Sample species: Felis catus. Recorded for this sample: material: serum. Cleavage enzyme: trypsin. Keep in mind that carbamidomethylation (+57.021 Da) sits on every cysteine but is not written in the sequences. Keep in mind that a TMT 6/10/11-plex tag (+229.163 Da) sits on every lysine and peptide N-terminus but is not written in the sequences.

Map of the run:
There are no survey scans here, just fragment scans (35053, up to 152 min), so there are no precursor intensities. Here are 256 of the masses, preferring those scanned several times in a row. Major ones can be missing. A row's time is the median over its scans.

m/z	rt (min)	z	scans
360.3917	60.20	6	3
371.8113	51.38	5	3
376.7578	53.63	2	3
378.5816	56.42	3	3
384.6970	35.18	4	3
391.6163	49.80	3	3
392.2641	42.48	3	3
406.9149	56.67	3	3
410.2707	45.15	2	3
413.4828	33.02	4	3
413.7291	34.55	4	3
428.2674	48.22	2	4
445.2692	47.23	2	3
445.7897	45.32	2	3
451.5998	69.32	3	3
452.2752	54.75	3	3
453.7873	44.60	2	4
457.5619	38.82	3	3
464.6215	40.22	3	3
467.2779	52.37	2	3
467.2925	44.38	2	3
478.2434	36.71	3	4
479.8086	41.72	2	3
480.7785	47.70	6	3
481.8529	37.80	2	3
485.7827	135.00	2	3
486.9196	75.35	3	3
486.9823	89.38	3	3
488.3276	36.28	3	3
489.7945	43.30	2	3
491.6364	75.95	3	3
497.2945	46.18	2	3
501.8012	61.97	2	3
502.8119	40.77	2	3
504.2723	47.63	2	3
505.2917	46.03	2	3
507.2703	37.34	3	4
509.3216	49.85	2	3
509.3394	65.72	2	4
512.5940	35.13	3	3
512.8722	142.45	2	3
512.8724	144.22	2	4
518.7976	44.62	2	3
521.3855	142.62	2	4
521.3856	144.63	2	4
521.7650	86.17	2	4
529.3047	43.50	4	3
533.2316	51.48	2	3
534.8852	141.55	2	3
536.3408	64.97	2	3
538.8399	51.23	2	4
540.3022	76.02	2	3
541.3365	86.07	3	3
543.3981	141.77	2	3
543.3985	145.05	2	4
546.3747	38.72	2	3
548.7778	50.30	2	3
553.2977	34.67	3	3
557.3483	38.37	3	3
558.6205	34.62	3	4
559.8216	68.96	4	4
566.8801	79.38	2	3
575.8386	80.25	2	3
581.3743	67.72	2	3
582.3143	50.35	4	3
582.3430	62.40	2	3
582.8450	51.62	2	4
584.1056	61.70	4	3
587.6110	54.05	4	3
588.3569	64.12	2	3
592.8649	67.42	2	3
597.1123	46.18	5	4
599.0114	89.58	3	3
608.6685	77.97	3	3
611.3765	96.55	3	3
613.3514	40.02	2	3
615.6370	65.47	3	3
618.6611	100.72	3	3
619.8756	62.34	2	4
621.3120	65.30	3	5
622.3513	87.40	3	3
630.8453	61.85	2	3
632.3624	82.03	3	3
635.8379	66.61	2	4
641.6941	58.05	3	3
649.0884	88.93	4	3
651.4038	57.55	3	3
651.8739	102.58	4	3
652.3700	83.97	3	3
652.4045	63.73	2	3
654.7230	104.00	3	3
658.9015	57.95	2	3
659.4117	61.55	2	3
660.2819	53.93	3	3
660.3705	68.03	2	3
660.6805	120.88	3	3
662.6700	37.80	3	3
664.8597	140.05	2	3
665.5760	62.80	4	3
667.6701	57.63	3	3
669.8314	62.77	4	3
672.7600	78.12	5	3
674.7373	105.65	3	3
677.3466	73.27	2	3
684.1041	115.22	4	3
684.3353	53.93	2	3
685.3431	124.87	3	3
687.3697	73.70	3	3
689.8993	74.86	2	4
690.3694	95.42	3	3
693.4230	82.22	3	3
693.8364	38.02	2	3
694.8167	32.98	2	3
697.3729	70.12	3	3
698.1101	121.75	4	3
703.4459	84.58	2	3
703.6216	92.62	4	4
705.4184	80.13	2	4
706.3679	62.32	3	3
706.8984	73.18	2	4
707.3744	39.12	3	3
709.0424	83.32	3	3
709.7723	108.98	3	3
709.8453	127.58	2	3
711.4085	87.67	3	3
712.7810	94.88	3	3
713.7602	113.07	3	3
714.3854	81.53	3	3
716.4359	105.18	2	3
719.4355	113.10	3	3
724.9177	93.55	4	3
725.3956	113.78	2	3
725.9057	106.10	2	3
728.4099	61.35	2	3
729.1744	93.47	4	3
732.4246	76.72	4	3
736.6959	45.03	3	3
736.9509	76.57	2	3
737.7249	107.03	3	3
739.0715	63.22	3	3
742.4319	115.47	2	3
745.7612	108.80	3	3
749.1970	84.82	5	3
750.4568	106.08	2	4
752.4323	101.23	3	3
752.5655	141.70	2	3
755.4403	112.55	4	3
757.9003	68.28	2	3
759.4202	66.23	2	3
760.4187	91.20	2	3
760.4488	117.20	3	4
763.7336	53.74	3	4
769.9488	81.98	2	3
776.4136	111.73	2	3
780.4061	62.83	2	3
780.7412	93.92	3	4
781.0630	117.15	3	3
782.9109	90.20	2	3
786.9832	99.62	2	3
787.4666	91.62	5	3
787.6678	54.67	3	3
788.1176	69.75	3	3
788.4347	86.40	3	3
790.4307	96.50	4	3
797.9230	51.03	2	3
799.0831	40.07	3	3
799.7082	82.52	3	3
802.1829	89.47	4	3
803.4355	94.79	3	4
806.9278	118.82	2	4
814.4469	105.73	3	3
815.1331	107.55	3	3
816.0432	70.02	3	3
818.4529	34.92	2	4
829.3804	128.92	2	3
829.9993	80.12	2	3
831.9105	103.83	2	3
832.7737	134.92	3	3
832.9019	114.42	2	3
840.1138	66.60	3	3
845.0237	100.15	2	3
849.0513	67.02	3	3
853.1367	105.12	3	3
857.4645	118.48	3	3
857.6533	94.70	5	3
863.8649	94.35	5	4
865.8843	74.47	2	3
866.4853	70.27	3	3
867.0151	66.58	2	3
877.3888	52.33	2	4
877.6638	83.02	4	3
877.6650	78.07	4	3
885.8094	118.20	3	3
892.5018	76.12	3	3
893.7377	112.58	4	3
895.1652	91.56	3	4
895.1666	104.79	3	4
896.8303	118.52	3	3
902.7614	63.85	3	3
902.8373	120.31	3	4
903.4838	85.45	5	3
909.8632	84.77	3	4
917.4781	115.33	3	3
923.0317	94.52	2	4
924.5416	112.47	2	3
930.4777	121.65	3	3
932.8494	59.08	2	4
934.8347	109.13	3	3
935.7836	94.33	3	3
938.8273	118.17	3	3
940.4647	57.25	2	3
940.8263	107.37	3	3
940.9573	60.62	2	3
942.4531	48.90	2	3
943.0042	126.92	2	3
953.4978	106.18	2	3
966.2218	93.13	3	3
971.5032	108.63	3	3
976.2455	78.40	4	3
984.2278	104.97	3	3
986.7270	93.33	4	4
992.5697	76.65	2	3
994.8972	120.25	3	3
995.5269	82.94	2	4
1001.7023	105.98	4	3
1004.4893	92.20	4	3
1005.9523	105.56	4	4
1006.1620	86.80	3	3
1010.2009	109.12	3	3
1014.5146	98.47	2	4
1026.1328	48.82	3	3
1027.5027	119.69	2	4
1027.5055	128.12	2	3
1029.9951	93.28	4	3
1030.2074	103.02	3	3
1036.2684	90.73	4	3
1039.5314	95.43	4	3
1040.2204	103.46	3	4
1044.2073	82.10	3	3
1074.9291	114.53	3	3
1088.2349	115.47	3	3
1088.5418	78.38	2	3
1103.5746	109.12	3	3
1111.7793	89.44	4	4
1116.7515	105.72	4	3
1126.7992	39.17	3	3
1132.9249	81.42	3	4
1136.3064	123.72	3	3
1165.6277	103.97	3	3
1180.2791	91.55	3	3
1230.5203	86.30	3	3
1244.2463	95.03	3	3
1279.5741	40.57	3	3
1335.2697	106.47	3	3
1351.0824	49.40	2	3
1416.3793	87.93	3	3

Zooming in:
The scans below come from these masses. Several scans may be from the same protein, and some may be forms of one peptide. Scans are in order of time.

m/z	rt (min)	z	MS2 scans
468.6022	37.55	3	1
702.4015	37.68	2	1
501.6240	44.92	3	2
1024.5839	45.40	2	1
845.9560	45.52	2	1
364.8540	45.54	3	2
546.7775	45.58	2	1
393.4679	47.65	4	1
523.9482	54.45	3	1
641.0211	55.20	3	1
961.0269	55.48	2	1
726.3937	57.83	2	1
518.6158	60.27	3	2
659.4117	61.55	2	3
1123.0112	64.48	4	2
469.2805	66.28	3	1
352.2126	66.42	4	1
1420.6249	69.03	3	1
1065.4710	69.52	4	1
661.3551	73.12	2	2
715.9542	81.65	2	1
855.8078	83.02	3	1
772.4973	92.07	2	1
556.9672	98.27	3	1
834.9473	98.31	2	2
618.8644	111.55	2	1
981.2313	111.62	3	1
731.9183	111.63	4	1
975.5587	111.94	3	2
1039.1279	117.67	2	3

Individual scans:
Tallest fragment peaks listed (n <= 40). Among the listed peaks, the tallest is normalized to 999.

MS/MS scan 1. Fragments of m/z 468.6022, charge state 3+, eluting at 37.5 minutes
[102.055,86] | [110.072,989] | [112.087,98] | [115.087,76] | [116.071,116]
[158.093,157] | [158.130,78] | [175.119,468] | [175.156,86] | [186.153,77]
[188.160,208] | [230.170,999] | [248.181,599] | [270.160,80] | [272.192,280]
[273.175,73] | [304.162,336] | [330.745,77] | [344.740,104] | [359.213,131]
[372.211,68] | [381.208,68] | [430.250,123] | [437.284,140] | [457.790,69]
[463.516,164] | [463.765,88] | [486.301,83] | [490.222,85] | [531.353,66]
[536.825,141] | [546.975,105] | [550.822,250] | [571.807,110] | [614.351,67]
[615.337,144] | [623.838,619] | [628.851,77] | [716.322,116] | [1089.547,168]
Proposed peptide: TKPEGEER
Confidence in the match: confident
From: Inter-alpha-trypsin inhibitor heavy chain 4 (ITIH4, A0ABI7XZM6)
Peak identities: 102.055 [imm. E], 112.087 [imm. R-NH3], 158.093 [y1-NH3], 175.119 [y1], 230.170 [whole tag], 304.162 [y2], 344.740 [b2^2], 457.790 [b4^2], 486.301 [b5^2], 490.222 [y4], 550.822 [b6^2], 615.337 [b7^2], 716.322 [y6]

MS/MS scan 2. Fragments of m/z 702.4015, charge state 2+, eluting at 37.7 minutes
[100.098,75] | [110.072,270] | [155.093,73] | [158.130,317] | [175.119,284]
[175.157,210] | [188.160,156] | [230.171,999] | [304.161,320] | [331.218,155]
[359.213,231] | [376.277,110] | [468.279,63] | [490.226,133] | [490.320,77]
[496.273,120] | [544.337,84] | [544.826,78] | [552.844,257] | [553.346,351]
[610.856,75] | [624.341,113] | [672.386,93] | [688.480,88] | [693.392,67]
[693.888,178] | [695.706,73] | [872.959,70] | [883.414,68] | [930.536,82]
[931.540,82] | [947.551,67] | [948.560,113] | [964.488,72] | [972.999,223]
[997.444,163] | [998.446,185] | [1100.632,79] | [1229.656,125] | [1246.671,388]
Same neutral mass as scan 1, in a different charge state and at about the same time. Recurring here: that scan's y1, y2 and y4.
Proposed peptide: TKPEGEER
Confidence in the match: confident
From: Inter-alpha-trypsin inhibitor heavy chain 4 (ITIH4, A0ABI7XZM6)
Peak identities: 175.119 [y1], 230.171 [whole tag], 304.161 [y2], 331.218 [b1], 490.226 [y4], 688.480 [b2], 693.392 [parent-H2O^2], 693.888 [parent-NH3^2], 1100.632 [b6]

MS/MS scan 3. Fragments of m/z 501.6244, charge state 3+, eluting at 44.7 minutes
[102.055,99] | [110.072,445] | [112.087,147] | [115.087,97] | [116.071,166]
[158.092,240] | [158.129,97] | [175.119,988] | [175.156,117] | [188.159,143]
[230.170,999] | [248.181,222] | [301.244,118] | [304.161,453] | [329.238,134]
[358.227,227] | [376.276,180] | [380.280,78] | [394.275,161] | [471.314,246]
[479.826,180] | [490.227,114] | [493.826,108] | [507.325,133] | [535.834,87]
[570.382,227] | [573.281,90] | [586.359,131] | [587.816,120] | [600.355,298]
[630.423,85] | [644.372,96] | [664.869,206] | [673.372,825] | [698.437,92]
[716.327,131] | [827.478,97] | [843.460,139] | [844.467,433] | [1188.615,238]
Relative to scan 2, this peptide measures about 99.06 Da heavier. Shared peaks include scan 2's y1, y2 and y4.
Proposed peptide: VTKPEGEER
Confidence in the match: confident
From: Inter-alpha-trypsin inhibitor heavy chain 4 (ITIH4, A0ABI7XZM6)
Peak identities: 102.055 [imm. E], 112.087 [imm. R-NH3], 158.092 [y1-NH3], 175.119 [y1], 230.170 [whole tag], 301.244 [a1], 304.161 [y2], 329.238 [b1], 394.275 [b3^2], 490.227 [y4], 507.325 [b5^2], 535.834 [b6^2], 587.816 [y8^2], 600.355 [b7^2], 716.327 [y6]

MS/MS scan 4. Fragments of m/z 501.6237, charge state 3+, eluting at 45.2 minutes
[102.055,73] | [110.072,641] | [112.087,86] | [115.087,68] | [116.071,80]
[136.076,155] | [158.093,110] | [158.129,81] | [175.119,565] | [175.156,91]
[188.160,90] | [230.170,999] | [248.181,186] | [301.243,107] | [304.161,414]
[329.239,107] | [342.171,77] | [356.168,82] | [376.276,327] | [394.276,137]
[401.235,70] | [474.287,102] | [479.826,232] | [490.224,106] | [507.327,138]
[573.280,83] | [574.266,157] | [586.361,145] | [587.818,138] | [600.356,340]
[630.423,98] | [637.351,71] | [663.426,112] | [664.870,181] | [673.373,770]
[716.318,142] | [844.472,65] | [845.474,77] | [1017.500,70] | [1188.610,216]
The same precursor as scan 3. Shared peaks include scan 3's b3^2, b5^2, b7^2, y1, y2, y4, y6 and y8^2.
Proposed peptide: VTKPEGEER
Confidence in the match: confident
From: Inter-alpha-trypsin inhibitor heavy chain 4 (ITIH4, A0ABI7XZM6)
Peak identities: 102.055 [imm. E], 112.087 [imm. R-NH3], 158.093 [y1-NH3], 175.119 [y1], 230.170 [whole tag], 301.243 [a1], 304.161 [y2], 329.239 [b1], 394.276 [b3^2], 490.224 [y4], 507.327 [b5^2], 587.818 [y8^2], 600.356 [b7^2], 664.870 [b8^2], 716.318 [y6]

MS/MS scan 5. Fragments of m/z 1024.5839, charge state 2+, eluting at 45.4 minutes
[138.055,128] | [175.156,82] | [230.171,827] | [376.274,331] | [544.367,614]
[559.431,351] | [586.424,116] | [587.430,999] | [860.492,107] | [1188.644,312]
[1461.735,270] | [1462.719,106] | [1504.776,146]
Proposed peptide: KPSGSSADTSQPAK
Confidence in the match: fairly confident
From: Inter-alpha-trypsin inhibitor heavy chain 4 (ITIH4, A0ABI7XZM6)
Peak identities: 230.171 [whole tag], 376.274 [y1], 544.367 [y3], 559.431 [a1], 587.430 [b1], 860.492 [y6], 1188.644 [b8], 1461.735 [y13], 1504.776 [b11]

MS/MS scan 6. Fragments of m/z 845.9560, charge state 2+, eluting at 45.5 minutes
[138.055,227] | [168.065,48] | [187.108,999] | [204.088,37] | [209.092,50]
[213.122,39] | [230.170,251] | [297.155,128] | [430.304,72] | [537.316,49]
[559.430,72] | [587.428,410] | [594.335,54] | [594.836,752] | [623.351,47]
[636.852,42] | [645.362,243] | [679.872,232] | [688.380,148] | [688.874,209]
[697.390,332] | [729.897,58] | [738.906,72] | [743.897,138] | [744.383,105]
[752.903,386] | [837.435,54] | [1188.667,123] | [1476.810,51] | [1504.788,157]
Compared with scan 5, the neutral mass is about 357.26 Da lighter. Shared peaks include that scan's b1, b8 and b11. Shifted by that mass: scan 5's y3 to 187.108 (y2 here).
Proposed peptide: KPSGSSADTSQPA
Confidence in the match: confident
From: Inter-alpha-trypsin inhibitor heavy chain 4 (ITIH4, A0ABI7XZM6)
Peak identities: 187.108 [y2], 230.170 [whole tag], 297.155 [y3-H2O], 537.316 [b7^2], 559.430 [a1], 587.428 [b1], 594.836 [b8^2], 636.852 [b9-NH3^2], 645.362 [b9^2], 679.872 [b10-H2O^2], 688.874 [b10^2], 743.897 [b11-H2O^2], 744.383 [b11-NH3^2], 752.903 [b11^2], 837.435 [parent-NH3^2], 1188.667 [b8], 1476.810 [a11], 1504.788 [b11]

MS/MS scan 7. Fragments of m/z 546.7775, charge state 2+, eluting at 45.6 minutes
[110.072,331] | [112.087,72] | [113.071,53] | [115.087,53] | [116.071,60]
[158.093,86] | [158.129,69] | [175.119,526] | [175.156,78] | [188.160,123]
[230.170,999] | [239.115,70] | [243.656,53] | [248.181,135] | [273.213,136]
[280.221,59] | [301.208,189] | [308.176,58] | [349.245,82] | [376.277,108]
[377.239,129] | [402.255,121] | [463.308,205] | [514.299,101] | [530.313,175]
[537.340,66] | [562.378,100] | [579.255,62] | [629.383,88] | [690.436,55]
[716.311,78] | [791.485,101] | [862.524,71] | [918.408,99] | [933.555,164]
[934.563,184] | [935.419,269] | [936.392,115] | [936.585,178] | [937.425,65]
Proposed peptide: FHTMGDR
Confidence in the match: fairly confident
From: Inter-alpha-trypsin inhibitor heavy chain 4 (ITIH4, A0ABI7XZM6)
Peak identities: 110.072 [imm. H], 112.087 [imm. R-NH3], 158.093 [y1-NH3], 175.119 [y1], 230.170 [whole tag], 349.245 [a1], 377.239 [b1], 514.299 [b2], 579.255 [y5], 716.311 [y6]

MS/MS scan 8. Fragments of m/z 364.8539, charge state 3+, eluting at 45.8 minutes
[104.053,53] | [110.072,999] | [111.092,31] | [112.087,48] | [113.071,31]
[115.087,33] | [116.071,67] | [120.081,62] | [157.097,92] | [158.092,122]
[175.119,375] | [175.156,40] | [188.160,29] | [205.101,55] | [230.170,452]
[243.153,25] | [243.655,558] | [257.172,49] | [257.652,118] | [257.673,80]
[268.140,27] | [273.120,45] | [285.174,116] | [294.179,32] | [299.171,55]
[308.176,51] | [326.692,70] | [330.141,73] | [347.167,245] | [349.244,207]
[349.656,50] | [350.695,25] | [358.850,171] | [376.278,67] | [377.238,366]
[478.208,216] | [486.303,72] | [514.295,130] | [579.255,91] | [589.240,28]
Same neutral mass as scan 7, in a different charge state and at about the same time. Recurring here: that scan's b1, b2, y1 and y5.
Proposed peptide: FHTMGDR
Confidence in the match: confident
From: Inter-alpha-trypsin inhibitor heavy chain 4 (ITIH4, A0ABI7XZM6)
Peak identities: 104.053 [imm. M], 110.072 [imm. H], 112.087 [imm. R-NH3], 120.081 [imm. F], 158.092 [y1-NH3], 175.119 [y1], 230.170 [whole tag], 257.652 [b2^2], 273.120 [y2-NH3], 299.171 [b3-H2O^2], 308.176 [b3^2], 330.141 [y3-NH3], 347.167 [y3], 349.244 [a1], 349.656 [y6-H2O^2], 358.850 [parent-H2O^3], 377.238 [b1], 478.208 [y4], 486.303 [a2], 514.295 [b2], 579.255 [y5]

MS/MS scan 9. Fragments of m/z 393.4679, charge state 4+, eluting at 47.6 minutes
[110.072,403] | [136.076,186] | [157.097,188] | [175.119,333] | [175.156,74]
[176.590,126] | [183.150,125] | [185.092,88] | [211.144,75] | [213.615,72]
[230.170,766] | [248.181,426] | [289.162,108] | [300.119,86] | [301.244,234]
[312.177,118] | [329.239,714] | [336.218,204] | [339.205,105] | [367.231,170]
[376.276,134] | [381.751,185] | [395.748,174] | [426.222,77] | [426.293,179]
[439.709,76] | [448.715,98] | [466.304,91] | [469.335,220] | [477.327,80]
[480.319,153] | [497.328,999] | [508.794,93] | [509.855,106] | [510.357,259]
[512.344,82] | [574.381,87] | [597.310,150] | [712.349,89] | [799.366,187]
Proposed peptide: no confident match

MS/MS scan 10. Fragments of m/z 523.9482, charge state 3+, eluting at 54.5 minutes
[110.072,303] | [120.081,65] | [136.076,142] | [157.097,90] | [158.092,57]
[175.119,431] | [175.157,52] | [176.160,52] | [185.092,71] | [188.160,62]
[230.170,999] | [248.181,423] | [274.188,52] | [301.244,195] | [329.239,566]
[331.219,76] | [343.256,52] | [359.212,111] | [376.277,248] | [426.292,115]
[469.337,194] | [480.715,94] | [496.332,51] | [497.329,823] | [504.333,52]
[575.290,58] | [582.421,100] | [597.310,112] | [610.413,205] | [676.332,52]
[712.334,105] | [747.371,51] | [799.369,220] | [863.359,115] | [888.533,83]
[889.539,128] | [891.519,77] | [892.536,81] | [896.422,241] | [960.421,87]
Proposed peptide: VPAIPSDTM(ox)THR
Confidence in the match: confident
From: Inter-alpha-trypsin inhibitor heavy chain 4 (ITIH4, A0ABI7XZM6)
Peak identities: 110.072 [imm. H], 157.097 [PS-CO internal], 158.092 [y1-NH3], 175.119 [y1], 185.092 [PS internal], 230.170 [whole tag], 301.244 [a1], 329.239 [b1], 426.292 [b2], 469.337 [a3], 480.715 [y8^2], 497.329 [b3], 582.421 [a4], 597.310 [y5-CH4SO], 610.413 [b4], 712.334 [y6-CH4SO], 799.369 [y7-CH4SO], 891.519 [b7-H2O], 896.422 [y8-CH4SO], 960.421 [y8]

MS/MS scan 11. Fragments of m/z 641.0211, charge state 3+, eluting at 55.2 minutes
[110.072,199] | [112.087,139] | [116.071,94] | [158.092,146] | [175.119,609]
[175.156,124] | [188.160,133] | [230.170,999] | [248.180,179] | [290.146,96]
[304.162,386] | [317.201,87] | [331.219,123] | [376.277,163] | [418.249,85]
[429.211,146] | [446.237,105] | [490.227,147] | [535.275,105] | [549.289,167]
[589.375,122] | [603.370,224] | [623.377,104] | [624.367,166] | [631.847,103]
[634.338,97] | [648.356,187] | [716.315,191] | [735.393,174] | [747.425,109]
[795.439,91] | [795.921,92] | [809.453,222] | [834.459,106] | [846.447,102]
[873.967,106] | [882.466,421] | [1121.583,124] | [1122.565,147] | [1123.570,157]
Against scan 3, this peptide measures about 418.19 Da heavier. Shared peaks include that scan's y1, y2, y4 and y6. Shifted by that mass, divided by the ion's charge: scan 3's b1 to 747.425 (b5 here), b3^2 to 603.370 (b7^2 here), b7^2 to 809.453 (b11^2 here).
Proposed peptide: TSMVVTKPEGEER
Confidence in the match: confident
From: Inter-alpha-trypsin inhibitor heavy chain 4 (ITIH4, A0ABI7XZM6)
Peak identities: 112.087 [imm. R-NH3], 158.092 [y1-NH3], 175.119 [y1], 230.170 [whole tag], 304.162 [y2], 331.219 [b1], 418.249 [b2], 490.227 [y4], 549.289 [b3], 603.370 [b7^2], 648.356 [b4], 716.315 [y6], 747.425 [b5], 795.921 [y12^2], 809.453 [b11^2], 873.967 [b12^2]

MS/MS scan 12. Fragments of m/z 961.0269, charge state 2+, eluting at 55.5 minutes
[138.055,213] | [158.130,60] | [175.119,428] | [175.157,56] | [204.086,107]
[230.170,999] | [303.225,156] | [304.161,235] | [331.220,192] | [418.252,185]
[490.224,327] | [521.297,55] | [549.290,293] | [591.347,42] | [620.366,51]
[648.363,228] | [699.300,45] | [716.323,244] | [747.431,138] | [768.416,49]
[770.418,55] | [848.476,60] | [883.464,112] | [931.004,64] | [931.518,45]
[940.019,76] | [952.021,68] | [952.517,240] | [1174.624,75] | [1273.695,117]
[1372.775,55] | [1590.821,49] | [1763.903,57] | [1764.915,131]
The same neutral mass as scan 11, in a different charge state and at about the same time. Shared peaks include scan 11's b2, b3, b4, b5, y1, y2, y4 and y6.
Proposed peptide: TSMVVTKPEGEER
Confidence in the match: confident
From: Inter-alpha-trypsin inhibitor heavy chain 4 (ITIH4, A0ABI7XZM6)
Peak identities: 175.119 [y1], 230.170 [whole tag], 303.225 [a1], 304.161 [y2], 331.220 [b1], 418.252 [b2], 490.224 [y4], 521.297 [a3], 549.290 [b3], 620.366 [a4], 648.363 [b4], 699.300 [y6-NH3], 716.323 [y6], 747.431 [b5], 848.476 [b6], 952.021 [parent-H2O^2], 952.517 [parent-NH3^2], 1174.624 [y8], 1273.695 [y9], 1372.775 [y10], 1590.821 [y12]

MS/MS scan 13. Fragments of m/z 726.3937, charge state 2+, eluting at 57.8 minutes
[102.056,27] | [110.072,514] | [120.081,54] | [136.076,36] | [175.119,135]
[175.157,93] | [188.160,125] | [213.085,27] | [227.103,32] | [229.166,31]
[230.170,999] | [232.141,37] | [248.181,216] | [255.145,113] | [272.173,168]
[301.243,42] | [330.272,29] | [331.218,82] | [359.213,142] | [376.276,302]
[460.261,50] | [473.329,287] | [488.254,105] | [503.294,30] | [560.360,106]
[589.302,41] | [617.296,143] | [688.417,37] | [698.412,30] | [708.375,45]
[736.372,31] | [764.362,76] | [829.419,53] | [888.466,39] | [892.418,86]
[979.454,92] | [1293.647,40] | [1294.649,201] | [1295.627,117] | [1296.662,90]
Proposed peptide: EEEFQSPK
Confidence in the match: confident
From: Inter-alpha-trypsin inhibitor heavy chain 4 (ITIH4, A0ABI7XZM6)
Peak identities: 102.056 [imm. E], 120.081 [imm. F], 230.170 [whole tag], 331.218 [a1], 359.213 [b1], 376.276 [y1], 460.261 [a2], 473.329 [y2], 488.254 [b2], 560.360 [y3], 589.302 [a3], 617.296 [b3], 688.417 [y4], 736.372 [a4], 764.362 [b4], 892.418 [b5], 979.454 [b6]

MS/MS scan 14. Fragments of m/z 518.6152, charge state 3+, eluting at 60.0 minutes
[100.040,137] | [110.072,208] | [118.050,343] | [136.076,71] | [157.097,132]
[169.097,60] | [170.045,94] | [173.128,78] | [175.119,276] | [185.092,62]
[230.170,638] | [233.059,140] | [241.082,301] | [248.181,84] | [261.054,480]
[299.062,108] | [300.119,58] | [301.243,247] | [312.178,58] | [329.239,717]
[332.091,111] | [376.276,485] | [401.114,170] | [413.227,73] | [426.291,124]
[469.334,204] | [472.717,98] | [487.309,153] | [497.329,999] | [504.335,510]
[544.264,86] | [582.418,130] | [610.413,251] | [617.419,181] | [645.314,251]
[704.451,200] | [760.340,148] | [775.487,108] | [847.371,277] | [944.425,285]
Relative to scan 10, the neutral mass is about 16.00 Da lighter. Recurring here: that scan's b1, b2, b3, b4 and y1. Moved by the same mass, divided by the ion's charge: that scan's y8 to 944.425, y8^2 to 472.717.
Proposed peptide: VPAIPSDTMTHR
Confidence in the match: confident
From: Inter-alpha-trypsin inhibitor heavy chain 4 (ITIH4, A0ABI7XZM6)
Peak identities: 110.072 [imm. H], 157.097 [PS-CO internal], 169.097 [PA internal], 175.119 [y1], 185.092 [PS internal], 230.170 [whole tag], 300.119 [PSD internal], 301.243 [a1], 312.178 [y2], 329.239 [b1], 413.227 [y3], 426.291 [b2], 469.334 [a3], 472.717 [y8^2], 497.329 [b3], 544.264 [y4], 582.418 [a4], 610.413 [b4], 645.314 [y5], 760.340 [y6], 847.371 [y7], 944.425 [y8]

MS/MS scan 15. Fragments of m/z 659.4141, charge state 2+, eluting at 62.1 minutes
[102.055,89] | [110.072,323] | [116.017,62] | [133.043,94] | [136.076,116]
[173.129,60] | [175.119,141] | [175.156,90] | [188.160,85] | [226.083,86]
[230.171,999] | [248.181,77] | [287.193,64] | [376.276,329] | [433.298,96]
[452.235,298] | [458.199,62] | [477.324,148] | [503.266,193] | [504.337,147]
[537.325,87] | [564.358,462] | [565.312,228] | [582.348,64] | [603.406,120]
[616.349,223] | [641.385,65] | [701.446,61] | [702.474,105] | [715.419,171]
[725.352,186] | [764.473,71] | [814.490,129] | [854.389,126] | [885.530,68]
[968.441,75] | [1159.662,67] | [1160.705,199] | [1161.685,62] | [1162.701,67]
Proposed peptide: GSEIVVAGK
Confidence in the match: fairly confident
From: Inter-alpha-trypsin inhibitor heavy chain 4 (ITIH4, A0ABI7XZM6)
Peak identities: 102.055 [imm. E], 230.171 [whole tag], 287.193 [b1], 376.276 [y1], 433.298 [y2], 503.266 [b3], 504.337 [y3], 603.406 [y4], 616.349 [b4], 702.474 [y5], 715.419 [b5], 814.490 [b6], 885.530 [b7]

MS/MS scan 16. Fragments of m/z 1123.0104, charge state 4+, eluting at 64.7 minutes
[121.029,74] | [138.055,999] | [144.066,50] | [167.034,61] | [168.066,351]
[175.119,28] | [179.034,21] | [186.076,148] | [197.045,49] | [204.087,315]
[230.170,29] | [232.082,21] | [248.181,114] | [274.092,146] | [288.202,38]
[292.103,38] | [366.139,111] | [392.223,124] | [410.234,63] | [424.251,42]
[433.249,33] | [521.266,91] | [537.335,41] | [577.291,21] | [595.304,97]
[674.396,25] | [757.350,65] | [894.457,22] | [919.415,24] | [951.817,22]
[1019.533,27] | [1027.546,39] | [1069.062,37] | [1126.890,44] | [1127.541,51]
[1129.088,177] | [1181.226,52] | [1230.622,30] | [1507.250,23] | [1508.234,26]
Proposed peptide: GHLHMQNITFQTEIR with an N-glycan of about 2434 Da, composition not settled, taking the precursor as the M+1 isotope peak
Confidence in the match: fairly confident
From: Inter-alpha-trypsin inhibitor heavy chain 4 (ITIH4, A0ABI7XZM6)
Peak identities: 138.055 [HexNAc fragment], 144.066 [HexNAc fragment], 168.066 [HexNAc-2H2O], 175.119 [y1], 186.076 [HexNAc-H2O], 204.087 [HexNAc], 230.170 [whole tag], 274.092 [NeuAc-H2O], 288.202 [y2], 292.103 [NeuAc], 366.139 [HexHexNAc], 424.251 [b2], 537.335 [b3], 674.396 [b4], 894.457 [y7], 1027.546 [Y0^2], 1129.088 [Y1^2], 1230.622 [Y2^2]

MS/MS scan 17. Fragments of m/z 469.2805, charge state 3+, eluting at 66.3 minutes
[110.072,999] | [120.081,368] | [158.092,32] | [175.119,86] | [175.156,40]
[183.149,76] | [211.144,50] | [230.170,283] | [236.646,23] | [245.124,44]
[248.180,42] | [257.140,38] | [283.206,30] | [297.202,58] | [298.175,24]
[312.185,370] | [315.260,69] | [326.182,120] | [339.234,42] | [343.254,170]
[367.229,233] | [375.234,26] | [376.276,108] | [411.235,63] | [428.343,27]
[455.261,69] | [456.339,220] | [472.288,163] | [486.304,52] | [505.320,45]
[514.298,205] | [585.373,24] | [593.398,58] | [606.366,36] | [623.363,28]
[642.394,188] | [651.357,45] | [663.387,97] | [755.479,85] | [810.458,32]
Proposed peptide: HFHLGLPLSR
Confidence in the match: confident
From: Inter-alpha-trypsin inhibitor heavy chain 4 (ITIH4, A0ABI7XZM6)
Peak identities: 110.072 [imm. H], 120.081 [imm. F], 158.092 [y1-NH3], 175.119 [y1], 183.149 [LP-CO internal], 211.144 [LP internal], 230.170 [whole tag], 236.646 [y4^2], 245.124 [y2-NH3], 298.175 [PLS internal], 326.182 [b3^2], 339.234 [a1], 367.229 [b1], 375.234 [y3], 411.235 [b5^2], 455.261 [y4-NH3], 472.288 [y4], 486.304 [a2], 514.298 [b2], 585.373 [y5], 623.363 [a3], 642.394 [y6], 651.357 [b3], 755.479 [y7]

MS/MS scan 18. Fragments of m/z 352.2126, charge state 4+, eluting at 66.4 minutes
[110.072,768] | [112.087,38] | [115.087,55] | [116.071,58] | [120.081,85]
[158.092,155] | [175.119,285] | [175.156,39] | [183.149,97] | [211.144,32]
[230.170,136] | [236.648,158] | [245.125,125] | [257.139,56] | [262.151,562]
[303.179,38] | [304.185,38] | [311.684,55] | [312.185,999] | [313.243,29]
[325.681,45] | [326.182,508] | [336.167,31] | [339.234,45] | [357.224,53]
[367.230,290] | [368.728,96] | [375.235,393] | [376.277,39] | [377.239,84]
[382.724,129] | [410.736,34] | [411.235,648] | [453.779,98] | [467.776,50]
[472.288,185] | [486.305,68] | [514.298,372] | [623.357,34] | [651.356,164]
Same neutral mass as scan 17, in a different charge state and at about the same time. Shared peaks include that scan's b2, b3, b3^2, b5^2, y1, y3, y4 and y4^2.
Proposed peptide: HFHLGLPLSR
Confidence in the match: confident
From: Inter-alpha-trypsin inhibitor heavy chain 4 (ITIH4, A0ABI7XZM6)
Peak identities: 110.072 [imm. H], 112.087 [imm. R-NH3], 120.081 [imm. F], 158.092 [y1-NH3], 175.119 [y1], 183.149 [LP-CO internal], 211.144 [LP internal], 230.170 [whole tag], 236.648 [y4^2], 245.125 [y2-NH3], 262.151 [y2], 312.185 [b6^3], 326.182 [b3^2], 339.234 [a1], 357.224 [y3-H2O], 367.230 [b1], 375.235 [y3], 382.724 [b4^2], 411.235 [b5^2], 467.776 [b6^2], 472.288 [y4], 486.305 [a2], 514.298 [b2], 623.357 [a3], 651.356 [b3]

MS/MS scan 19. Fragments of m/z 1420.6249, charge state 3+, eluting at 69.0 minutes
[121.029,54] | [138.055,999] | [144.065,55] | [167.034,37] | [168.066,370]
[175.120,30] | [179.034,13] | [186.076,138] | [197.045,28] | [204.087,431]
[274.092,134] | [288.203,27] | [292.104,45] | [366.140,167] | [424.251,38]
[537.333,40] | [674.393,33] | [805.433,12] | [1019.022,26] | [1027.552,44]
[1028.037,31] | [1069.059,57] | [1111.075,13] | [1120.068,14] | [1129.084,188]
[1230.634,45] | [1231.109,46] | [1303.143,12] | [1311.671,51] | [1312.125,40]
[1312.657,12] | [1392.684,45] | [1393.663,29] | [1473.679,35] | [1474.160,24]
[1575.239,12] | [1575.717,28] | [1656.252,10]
Proposed peptide: GHLHMQN(HexNAc4Hex5NeuAc2)ITFQTEIR at M+1
Confidence in the match: fairly confident
From: Inter-alpha-trypsin inhibitor heavy chain 4 (ITIH4, A0ABI7XZM6)
Peak identities: 138.055 [HexNAc fragment], 144.065 [HexNAc fragment], 168.066 [HexNAc-2H2O], 175.120 [y1], 186.076 [HexNAc-H2O], 204.087 [HexNAc], 274.092 [NeuAc-H2O], 288.203 [y2], 292.104 [NeuAc], 366.140 [HexHexNAc], 424.251 [b2], 537.333 [b3], 674.393 [b4], 805.433 [b5], 1027.552 [Y0^2], 1129.084 [Y1^2], 1230.634 [Y2^2], 1392.684 [Y4^2]

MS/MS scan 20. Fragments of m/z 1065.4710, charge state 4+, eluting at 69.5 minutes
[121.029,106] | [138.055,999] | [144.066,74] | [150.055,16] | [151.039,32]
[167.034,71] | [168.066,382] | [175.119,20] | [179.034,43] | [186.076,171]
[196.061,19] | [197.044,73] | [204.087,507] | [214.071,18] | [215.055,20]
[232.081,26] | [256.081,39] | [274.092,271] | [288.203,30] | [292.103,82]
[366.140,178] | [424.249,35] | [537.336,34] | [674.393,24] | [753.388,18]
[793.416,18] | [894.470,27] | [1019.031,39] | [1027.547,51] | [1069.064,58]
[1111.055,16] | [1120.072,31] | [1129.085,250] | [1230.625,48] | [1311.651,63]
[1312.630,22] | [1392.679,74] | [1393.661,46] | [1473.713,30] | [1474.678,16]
Proposed peptide: GHLHMQN(HexNAc4Hex5NeuAc2)ITFQTEIR
Confidence in the match: fairly confident
From: Inter-alpha-trypsin inhibitor heavy chain 4 (ITIH4, A0ABI7XZM6)
Peak identities: 138.055 [HexNAc fragment], 144.066 [HexNAc fragment], 168.066 [HexNAc-2H2O], 175.119 [y1], 186.076 [HexNAc-H2O], 204.087 [HexNAc], 274.092 [NeuAc-H2O], 288.203 [y2], 292.103 [NeuAc], 366.140 [HexHexNAc], 424.249 [b2], 537.336 [b3], 674.393 [b4], 793.416 [y6], 894.470 [y7], 1027.547 [Y0^2], 1129.085 [Y1^2], 1230.625 [Y2^2], 1311.651 [Y3^2], 1392.679 [Y4^2], 1473.713 [Y5^2]

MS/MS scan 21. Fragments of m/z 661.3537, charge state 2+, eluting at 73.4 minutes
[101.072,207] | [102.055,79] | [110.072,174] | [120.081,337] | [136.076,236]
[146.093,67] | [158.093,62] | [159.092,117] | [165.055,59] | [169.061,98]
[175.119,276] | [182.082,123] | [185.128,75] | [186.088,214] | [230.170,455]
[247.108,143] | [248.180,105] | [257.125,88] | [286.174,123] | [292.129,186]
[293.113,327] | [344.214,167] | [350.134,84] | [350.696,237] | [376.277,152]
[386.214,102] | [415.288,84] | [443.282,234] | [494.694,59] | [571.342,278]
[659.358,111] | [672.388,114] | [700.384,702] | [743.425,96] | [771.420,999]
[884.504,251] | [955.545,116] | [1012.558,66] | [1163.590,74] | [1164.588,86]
Proposed peptide: NVQEAIAGQY
Confidence in the match: confident
From: Inter-alpha-trypsin inhibitor heavy chain 4 (ITIH4, A0ABI7XZM6)
Peak identities: 101.072 [imm. Q], 102.055 [imm. E], 136.076 [imm. Y], 158.093 [GQ-CO internal], 182.082 [y1], 185.128 [AI internal], 186.088 [GQ internal], 230.170 [whole tag], 257.125 [AGQ internal], 292.129 [y2-H2O], 293.113 [y2-NH3], 344.214 [b1], 350.134 [y3-NH3], 415.288 [a2], 443.282 [b2], 571.342 [b3], 672.388 [a4], 700.384 [b4], 743.425 [a5], 771.420 [b5], 884.504 [b6], 955.545 [b7], 1012.558 [b8]

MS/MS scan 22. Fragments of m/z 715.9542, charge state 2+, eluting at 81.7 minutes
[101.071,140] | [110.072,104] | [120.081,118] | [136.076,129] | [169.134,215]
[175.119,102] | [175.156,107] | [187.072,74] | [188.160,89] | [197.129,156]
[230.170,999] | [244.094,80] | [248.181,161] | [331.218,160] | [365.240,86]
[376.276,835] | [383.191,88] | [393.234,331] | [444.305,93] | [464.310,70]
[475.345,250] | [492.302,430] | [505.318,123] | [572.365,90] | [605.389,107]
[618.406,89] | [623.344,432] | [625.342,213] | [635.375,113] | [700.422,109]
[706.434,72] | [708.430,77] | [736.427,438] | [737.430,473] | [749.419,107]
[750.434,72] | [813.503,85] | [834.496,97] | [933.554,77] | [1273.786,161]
Proposed peptide: TIQQLLEK
Confidence in the match: confident
From: Inter-alpha-trypsin inhibitor heavy chain 4 (ITIH4, A0ABI7XZM6)
Peak identities: 101.071 [imm. Q], 230.170 [whole tag], 331.218 [b1], 376.276 [y1], 444.305 [b2], 505.318 [y2], 572.365 [b3], 618.406 [y3], 700.422 [b4], 813.503 [b5]

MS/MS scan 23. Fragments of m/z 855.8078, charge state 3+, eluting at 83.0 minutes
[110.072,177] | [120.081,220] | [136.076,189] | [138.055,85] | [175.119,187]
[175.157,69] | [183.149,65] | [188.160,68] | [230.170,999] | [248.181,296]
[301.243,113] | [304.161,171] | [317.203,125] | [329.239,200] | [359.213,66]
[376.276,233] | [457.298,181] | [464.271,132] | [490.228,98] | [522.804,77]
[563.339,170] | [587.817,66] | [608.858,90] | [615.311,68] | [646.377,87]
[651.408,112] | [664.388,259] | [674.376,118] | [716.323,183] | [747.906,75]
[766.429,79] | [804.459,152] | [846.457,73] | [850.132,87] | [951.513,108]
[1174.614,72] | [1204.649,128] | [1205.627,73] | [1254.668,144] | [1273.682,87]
Against scan 11, the neutral mass is about 644.36 Da heavier. Recurring here: that scan's y1, y2, y4 and y6.
Proposed peptide: SFVTPLTSMVVTKPEGEER
Confidence in the match: confident
From: Inter-alpha-trypsin inhibitor heavy chain 4 (ITIH4, A0ABI7XZM6)
Peak identities: 120.081 [imm. F], 175.119 [y1], 230.170 [whole tag], 304.161 [y2], 317.203 [b1], 464.271 [b2], 490.228 [y4], 563.339 [b3], 587.817 [y8^2], 646.377 [b4-H2O], 664.388 [b4], 716.323 [y6], 850.132 [parent-NH3^3], 951.513 [y15^2]

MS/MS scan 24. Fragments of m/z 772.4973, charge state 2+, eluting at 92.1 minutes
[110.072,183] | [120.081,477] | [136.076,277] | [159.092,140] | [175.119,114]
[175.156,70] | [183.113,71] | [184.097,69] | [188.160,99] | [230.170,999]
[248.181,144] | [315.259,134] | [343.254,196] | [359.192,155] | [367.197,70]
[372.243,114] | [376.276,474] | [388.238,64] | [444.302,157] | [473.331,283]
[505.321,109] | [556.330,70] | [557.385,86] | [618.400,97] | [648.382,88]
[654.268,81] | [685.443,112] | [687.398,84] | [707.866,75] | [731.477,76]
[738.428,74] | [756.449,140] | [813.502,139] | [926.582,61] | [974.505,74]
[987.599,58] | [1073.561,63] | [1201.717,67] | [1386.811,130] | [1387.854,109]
Relative to scan 22, the neutral mass is about 113.09 Da heavier. The peaks in common include scan 22's y1, y2 and y3. Shifted by that mass: scan 22's b1 to 444.302 (b2 here), b2 to 557.385 (b3 here), b3 to 685.443 (b4 here), b4 to 813.502 (b5 here), b5 to 926.582 (b6 here).
Proposed peptide: LTIQQLLEK
Confidence in the match: confident
From: Inter-alpha-trypsin inhibitor heavy chain 4 (ITIH4, A0ABI7XZM6)
Peak identities: 230.170 [whole tag], 315.259 [a1], 343.254 [b1], 376.276 [y1], 444.302 [b2], 505.321 [y2], 557.385 [b3], 618.400 [y3], 685.443 [b4], 731.477 [y4], 813.502 [b5], 926.582 [b6], 987.599 [y6], 1201.717 [y8]

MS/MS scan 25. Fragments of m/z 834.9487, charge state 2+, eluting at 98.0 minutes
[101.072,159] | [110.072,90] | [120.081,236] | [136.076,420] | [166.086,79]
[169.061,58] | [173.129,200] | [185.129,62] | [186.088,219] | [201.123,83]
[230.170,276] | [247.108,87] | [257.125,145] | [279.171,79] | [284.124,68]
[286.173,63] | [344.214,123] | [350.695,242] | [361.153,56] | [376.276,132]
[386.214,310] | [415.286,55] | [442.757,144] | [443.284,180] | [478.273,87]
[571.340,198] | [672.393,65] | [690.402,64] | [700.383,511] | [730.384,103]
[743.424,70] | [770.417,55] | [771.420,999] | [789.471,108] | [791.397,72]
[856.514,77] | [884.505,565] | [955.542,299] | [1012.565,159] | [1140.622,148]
Against scan 21, the neutral mass is about 347.19 Da heavier. The peaks in common include scan 21's b1, b2, b3, b4, b5, b6, b7 and b8.
Proposed peptide: NVQEAIAGQYSLF
Confidence in the match: confident
From: Inter-alpha-trypsin inhibitor heavy chain 4 (ITIH4, A0ABI7XZM6)
Peak identities: 101.072 [imm. Q], 120.081 [imm. F], 136.076 [imm. Y], 166.086 [y1], 173.129 [SL-CO internal], 185.129 [AI internal], 186.088 [GQ internal], 201.123 [SL internal], 230.170 [whole tag], 257.125 [AGQ internal], 279.171 [y2], 344.214 [b1], 415.286 [a2], 443.284 [b2], 571.340 [b3], 672.393 [a4], 700.383 [b4], 743.424 [a5], 771.420 [b5], 856.514 [a6], 884.505 [b6], 955.542 [b7], 1012.565 [b8], 1140.622 [b9]

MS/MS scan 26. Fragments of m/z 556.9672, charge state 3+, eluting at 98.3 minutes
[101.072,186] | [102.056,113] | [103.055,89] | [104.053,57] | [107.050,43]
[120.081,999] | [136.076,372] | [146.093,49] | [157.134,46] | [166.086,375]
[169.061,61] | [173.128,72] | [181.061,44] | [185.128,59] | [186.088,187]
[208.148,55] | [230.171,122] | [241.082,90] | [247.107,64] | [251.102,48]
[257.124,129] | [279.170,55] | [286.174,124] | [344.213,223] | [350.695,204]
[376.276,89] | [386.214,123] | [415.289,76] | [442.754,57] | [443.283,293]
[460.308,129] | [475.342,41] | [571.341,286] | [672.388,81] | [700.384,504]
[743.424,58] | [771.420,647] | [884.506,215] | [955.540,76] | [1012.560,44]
The same neutral mass as scan 25, at another charge and at about the same time. The peaks in common include scan 25's b3, b4, b5, b6, b7, b8, y1 and y2.
Proposed peptide: NVQEAIAGQYSLF
Confidence in the match: confident
From: Inter-alpha-trypsin inhibitor heavy chain 4 (ITIH4, A0ABI7XZM6)
Peak identities: 101.072 [imm. Q], 102.056 [imm. E], 120.081 [imm. F], 136.076 [imm. Y], 157.134 [AI-CO internal], 166.086 [y1], 185.128 [AI internal], 186.088 [GQ internal], 230.171 [whole tag], 251.102 [YS internal], 257.124 [AGQ internal], 279.170 [y2], 344.213 [b1], 415.289 [a2], 443.283 [b2], 571.341 [b3], 672.388 [a4], 700.384 [b4], 743.424 [a5], 771.420 [b5], 884.506 [b6], 955.540 [b7], 1012.560 [b8]

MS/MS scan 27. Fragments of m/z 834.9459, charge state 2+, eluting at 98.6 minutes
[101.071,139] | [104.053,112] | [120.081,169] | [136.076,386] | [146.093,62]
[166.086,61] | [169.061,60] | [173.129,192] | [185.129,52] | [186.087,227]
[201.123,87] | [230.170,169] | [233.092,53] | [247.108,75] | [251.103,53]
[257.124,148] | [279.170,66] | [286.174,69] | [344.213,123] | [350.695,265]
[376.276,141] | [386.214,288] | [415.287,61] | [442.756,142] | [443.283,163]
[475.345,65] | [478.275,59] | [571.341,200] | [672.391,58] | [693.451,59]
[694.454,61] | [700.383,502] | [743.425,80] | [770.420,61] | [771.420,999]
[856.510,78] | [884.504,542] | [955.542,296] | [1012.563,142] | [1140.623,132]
The same neutral mass as scan 26, in a different charge state and at about the same time. Shared peaks include that scan's b3, b4, b5, b6, b7, b8, y1 and y2.
Proposed peptide: NVQEAIAGQYSLF
Confidence in the match: confident
From: Inter-alpha-trypsin inhibitor heavy chain 4 (ITIH4, A0ABI7XZM6)
Peak identities: 101.071 [imm. Q], 120.081 [imm. F], 136.076 [imm. Y], 166.086 [y1], 173.129 [SL-CO internal], 185.129 [AI internal], 186.087 [GQ internal], 201.123 [SL internal], 230.170 [whole tag], 233.092 [YS-H2O internal], 251.103 [YS internal], 257.124 [AGQ internal], 279.170 [y2], 344.213 [b1], 415.287 [a2], 443.283 [b2], 571.341 [b3], 672.391 [a4], 700.383 [b4], 743.425 [a5], 771.420 [b5], 856.510 [a6], 884.504 [b6], 955.542 [b7], 1012.563 [b8], 1140.623 [b9]

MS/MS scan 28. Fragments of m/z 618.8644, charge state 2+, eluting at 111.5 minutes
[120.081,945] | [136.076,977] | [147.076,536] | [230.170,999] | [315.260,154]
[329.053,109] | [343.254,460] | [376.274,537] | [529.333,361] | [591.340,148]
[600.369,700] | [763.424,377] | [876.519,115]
Proposed peptide: LWAYLTIQ
Confidence in the match: confident
From: Inter-alpha-trypsin inhibitor heavy chain 4 (ITIH4, A0ABI7XZM6)
Peak identities: 136.076 [imm. Y], 147.076 [y1], 230.170 [whole tag], 315.260 [a1], 343.254 [b1], 529.333 [b2], 600.369 [b3], 876.519 [b5]

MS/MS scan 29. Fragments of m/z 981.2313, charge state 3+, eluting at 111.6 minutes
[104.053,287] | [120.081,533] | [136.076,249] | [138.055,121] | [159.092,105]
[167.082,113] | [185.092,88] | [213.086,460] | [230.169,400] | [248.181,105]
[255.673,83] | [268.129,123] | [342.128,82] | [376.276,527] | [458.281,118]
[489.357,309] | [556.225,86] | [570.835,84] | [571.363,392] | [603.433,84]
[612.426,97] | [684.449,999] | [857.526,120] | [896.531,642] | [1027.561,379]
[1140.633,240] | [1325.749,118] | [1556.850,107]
Proposed peptide: DLLLPDMLLAP(ox)STPDEVDLRIK at M+3
Confidence in the match: tentative
Other possibilities: DLLLPDMLLAPSTP(ox)DEVDLRIK at M+3 (tentative); DLLLPDM(ox)LLAPSTPDEVDLRIK at M+3 (doubtful)
These differ only in where the modification sits.
From: Inter-alpha-trypsin inhibitor heavy chain 4 (ITIH4, A0ABI7XZM6)
Peak identities under the best match: 104.053 [imm. M], 185.092 [AP(ox) internal], 213.086 [PD internal], 230.169 [whole tag], 342.128 [PDE internal], 376.276 [y1], 458.281 [b2], 489.357 [y2], 556.225 [PDEVD internal], 571.363 [b3], 684.449 [b4], 896.531 [b6], 1027.561 [b7], 1140.633 [b8]

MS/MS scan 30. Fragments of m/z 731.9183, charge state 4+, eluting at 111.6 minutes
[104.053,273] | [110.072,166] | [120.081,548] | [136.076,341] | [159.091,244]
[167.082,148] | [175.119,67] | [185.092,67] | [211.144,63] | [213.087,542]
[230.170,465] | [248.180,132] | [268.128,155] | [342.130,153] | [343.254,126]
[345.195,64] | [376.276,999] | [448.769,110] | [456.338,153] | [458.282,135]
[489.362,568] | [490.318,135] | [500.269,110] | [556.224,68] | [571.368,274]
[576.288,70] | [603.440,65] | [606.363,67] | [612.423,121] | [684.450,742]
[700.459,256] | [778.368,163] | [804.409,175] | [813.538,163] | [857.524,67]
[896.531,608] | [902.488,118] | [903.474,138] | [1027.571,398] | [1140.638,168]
Proposed peptide: DLLLPDMLLAPSTPDEVDLRIK at M+2
Confidence in the match: fairly confident
From: Inter-alpha-trypsin inhibitor heavy chain 4 (ITIH4, A0ABI7XZM6)
Peak identities: 104.053 [imm. M], 167.082 [PS-H2O internal], 185.092 [PS internal], 211.144 [LP internal], 213.087 [PD internal], 230.170 [whole tag], 342.130 [PDE internal], 345.195 [b1], 376.276 [y1], 458.282 [b2], 489.362 [y2], 556.224 [PDEVD internal], 571.368 [b3], 684.450 [b4], 896.531 [b6], 1027.571 [b7]

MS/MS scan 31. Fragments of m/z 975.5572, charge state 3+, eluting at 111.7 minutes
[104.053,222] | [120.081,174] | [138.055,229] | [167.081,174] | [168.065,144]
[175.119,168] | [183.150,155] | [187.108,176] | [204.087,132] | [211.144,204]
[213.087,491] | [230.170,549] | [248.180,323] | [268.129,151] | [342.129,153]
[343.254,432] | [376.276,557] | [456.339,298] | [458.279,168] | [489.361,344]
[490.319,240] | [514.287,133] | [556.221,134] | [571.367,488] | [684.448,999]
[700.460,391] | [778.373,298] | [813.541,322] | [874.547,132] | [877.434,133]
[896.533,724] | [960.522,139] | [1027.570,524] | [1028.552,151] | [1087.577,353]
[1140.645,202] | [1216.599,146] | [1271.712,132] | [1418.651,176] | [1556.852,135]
Proposed peptide: DLLLPDMLLAPSTPDEVDLRIK at M+2
Confidence in the match: fairly confident
From: Inter-alpha-trypsin inhibitor heavy chain 4 (ITIH4, A0ABI7XZM6)
Peak identities: 104.053 [imm. M], 230.170 [whole tag], 342.129 [PDE internal], 376.276 [y1], 458.279 [b2], 489.361 [y2], 556.221 [PDEVD internal], 571.367 [b3], 684.448 [b4], 896.533 [b6], 1027.570 [b7], 1140.645 [b8]

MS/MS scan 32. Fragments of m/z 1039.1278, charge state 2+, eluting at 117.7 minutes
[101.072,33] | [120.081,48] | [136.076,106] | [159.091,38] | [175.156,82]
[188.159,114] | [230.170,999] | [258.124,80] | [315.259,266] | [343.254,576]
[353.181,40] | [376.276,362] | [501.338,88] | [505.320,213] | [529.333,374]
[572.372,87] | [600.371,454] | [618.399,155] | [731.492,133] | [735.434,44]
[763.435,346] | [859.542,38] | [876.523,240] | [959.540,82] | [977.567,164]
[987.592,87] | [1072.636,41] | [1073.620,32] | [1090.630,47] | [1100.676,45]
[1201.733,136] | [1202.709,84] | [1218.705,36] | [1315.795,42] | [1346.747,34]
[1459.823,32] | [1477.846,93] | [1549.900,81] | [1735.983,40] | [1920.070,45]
Compared with scan 24, the neutral mass is about 533.26 Da heavier. Recurring here: that scan's b1, y1, y2, y3, y4, y6 and y8. Shifted by that mass: scan 24's b2 to 977.567 (b6 here), b3 to 1090.630 (b7 here), b4 to 1218.705 (b8 here), b5 to 1346.747 (b9 here), b6 to 1459.823 (b10 here).
Proposed peptide: LWAYLTIQQLLEK
Confidence in the match: confident
From: Inter-alpha-trypsin inhibitor heavy chain 4 (ITIH4, A0ABI7XZM6)
Peak identities: 101.072 [imm. Q], 136.076 [imm. Y], 159.091 [imm. W], 230.170 [whole tag], 258.124 [WA internal], 315.259 [a1], 343.254 [b1], 376.276 [y1], 501.338 [a2], 505.320 [y2], 529.333 [b2], 572.372 [a3], 600.371 [b3], 618.399 [y3], 731.492 [y4], 735.434 [a4], 763.435 [b4], 859.542 [y5], 876.523 [b5], 959.540 [b6-H2O], 977.567 [b6], 987.592 [y6], 1072.636 [b7-H2O], 1090.630 [b7], 1100.676 [y7], 1201.733 [y8], 1218.705 [b8], 1346.747 [b9], 1459.823 [b10]

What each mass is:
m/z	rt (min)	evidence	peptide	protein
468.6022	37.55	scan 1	TKPEGEER	ITIH4
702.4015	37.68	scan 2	TKPEGEER	ITIH4
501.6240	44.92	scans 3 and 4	VTKPEGEER	ITIH4
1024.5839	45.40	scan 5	KPSGSSADTSQPAK	ITIH4
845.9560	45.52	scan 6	KPSGSSADTSQPA	ITIH4
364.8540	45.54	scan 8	FHTMGDR	ITIH4
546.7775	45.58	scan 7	FHTMGDR	ITIH4
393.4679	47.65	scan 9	unlabelled	-
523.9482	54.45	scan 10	VPAIPSDTM(ox)THR	ITIH4
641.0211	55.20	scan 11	TSMVVTKPEGEER	ITIH4
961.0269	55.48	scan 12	TSMVVTKPEGEER	ITIH4
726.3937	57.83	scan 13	EEEFQSPK	ITIH4
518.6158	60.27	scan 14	VPAIPSDTMTHR	ITIH4
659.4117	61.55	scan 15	GSEIVVAGK	ITIH4
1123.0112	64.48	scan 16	GHLHMQNITFQTEIR with an N-glycan of about 2434 Da, composition not settled, taking the precursor as the M+1 isotope peak	ITIH4
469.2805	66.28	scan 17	HFHLGLPLSR	ITIH4
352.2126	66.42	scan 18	HFHLGLPLSR	ITIH4
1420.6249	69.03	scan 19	GHLHMQN(HexNAc4Hex5NeuAc2)ITFQTEIR at M+1	ITIH4
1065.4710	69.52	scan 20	GHLHMQN(HexNAc4Hex5NeuAc2)ITFQTEIR	ITIH4
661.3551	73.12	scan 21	NVQEAIAGQY	ITIH4
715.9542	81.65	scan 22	TIQQLLEK	ITIH4
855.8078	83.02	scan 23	SFVTPLTSMVVTKPEGEER	ITIH4
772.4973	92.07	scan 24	LTIQQLLEK	ITIH4
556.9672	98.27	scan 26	NVQEAIAGQYSLF	ITIH4
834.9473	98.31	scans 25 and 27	NVQEAIAGQYSLF	ITIH4
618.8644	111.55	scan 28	LWAYLTIQ	ITIH4
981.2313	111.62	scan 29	DLLLPDMLLAP(ox)STPDEVDLRIK at M+3 (site uncertain)	ITIH4
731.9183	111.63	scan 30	DLLLPDMLLAPSTPDEVDLRIK at M+2	ITIH4
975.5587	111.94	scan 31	DLLLPDMLLAPSTPDEVDLRIK at M+2	ITIH4
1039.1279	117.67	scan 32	LWAYLTIQQLLEK	ITIH4

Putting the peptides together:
- Scans 1, 2, 3, 4, 5, 6, 7, 8, 10, 11, 12, 13, 14, 15, 16, 17, 18, 19, 20, 21, 22, 23, 24, 25, 26, 27, 28, 29, 30, 31 and 32: 19 peptides of Inter-alpha-trypsin inhibitor heavy chain 4 (ITIH4, A0ABI7XZM6). These scans cover residues 455-467, 542-550, 565-579, 584-591, 601-613, 637-655, 671-687, 726-747, 750-761 and 766-779 of its 988 residues.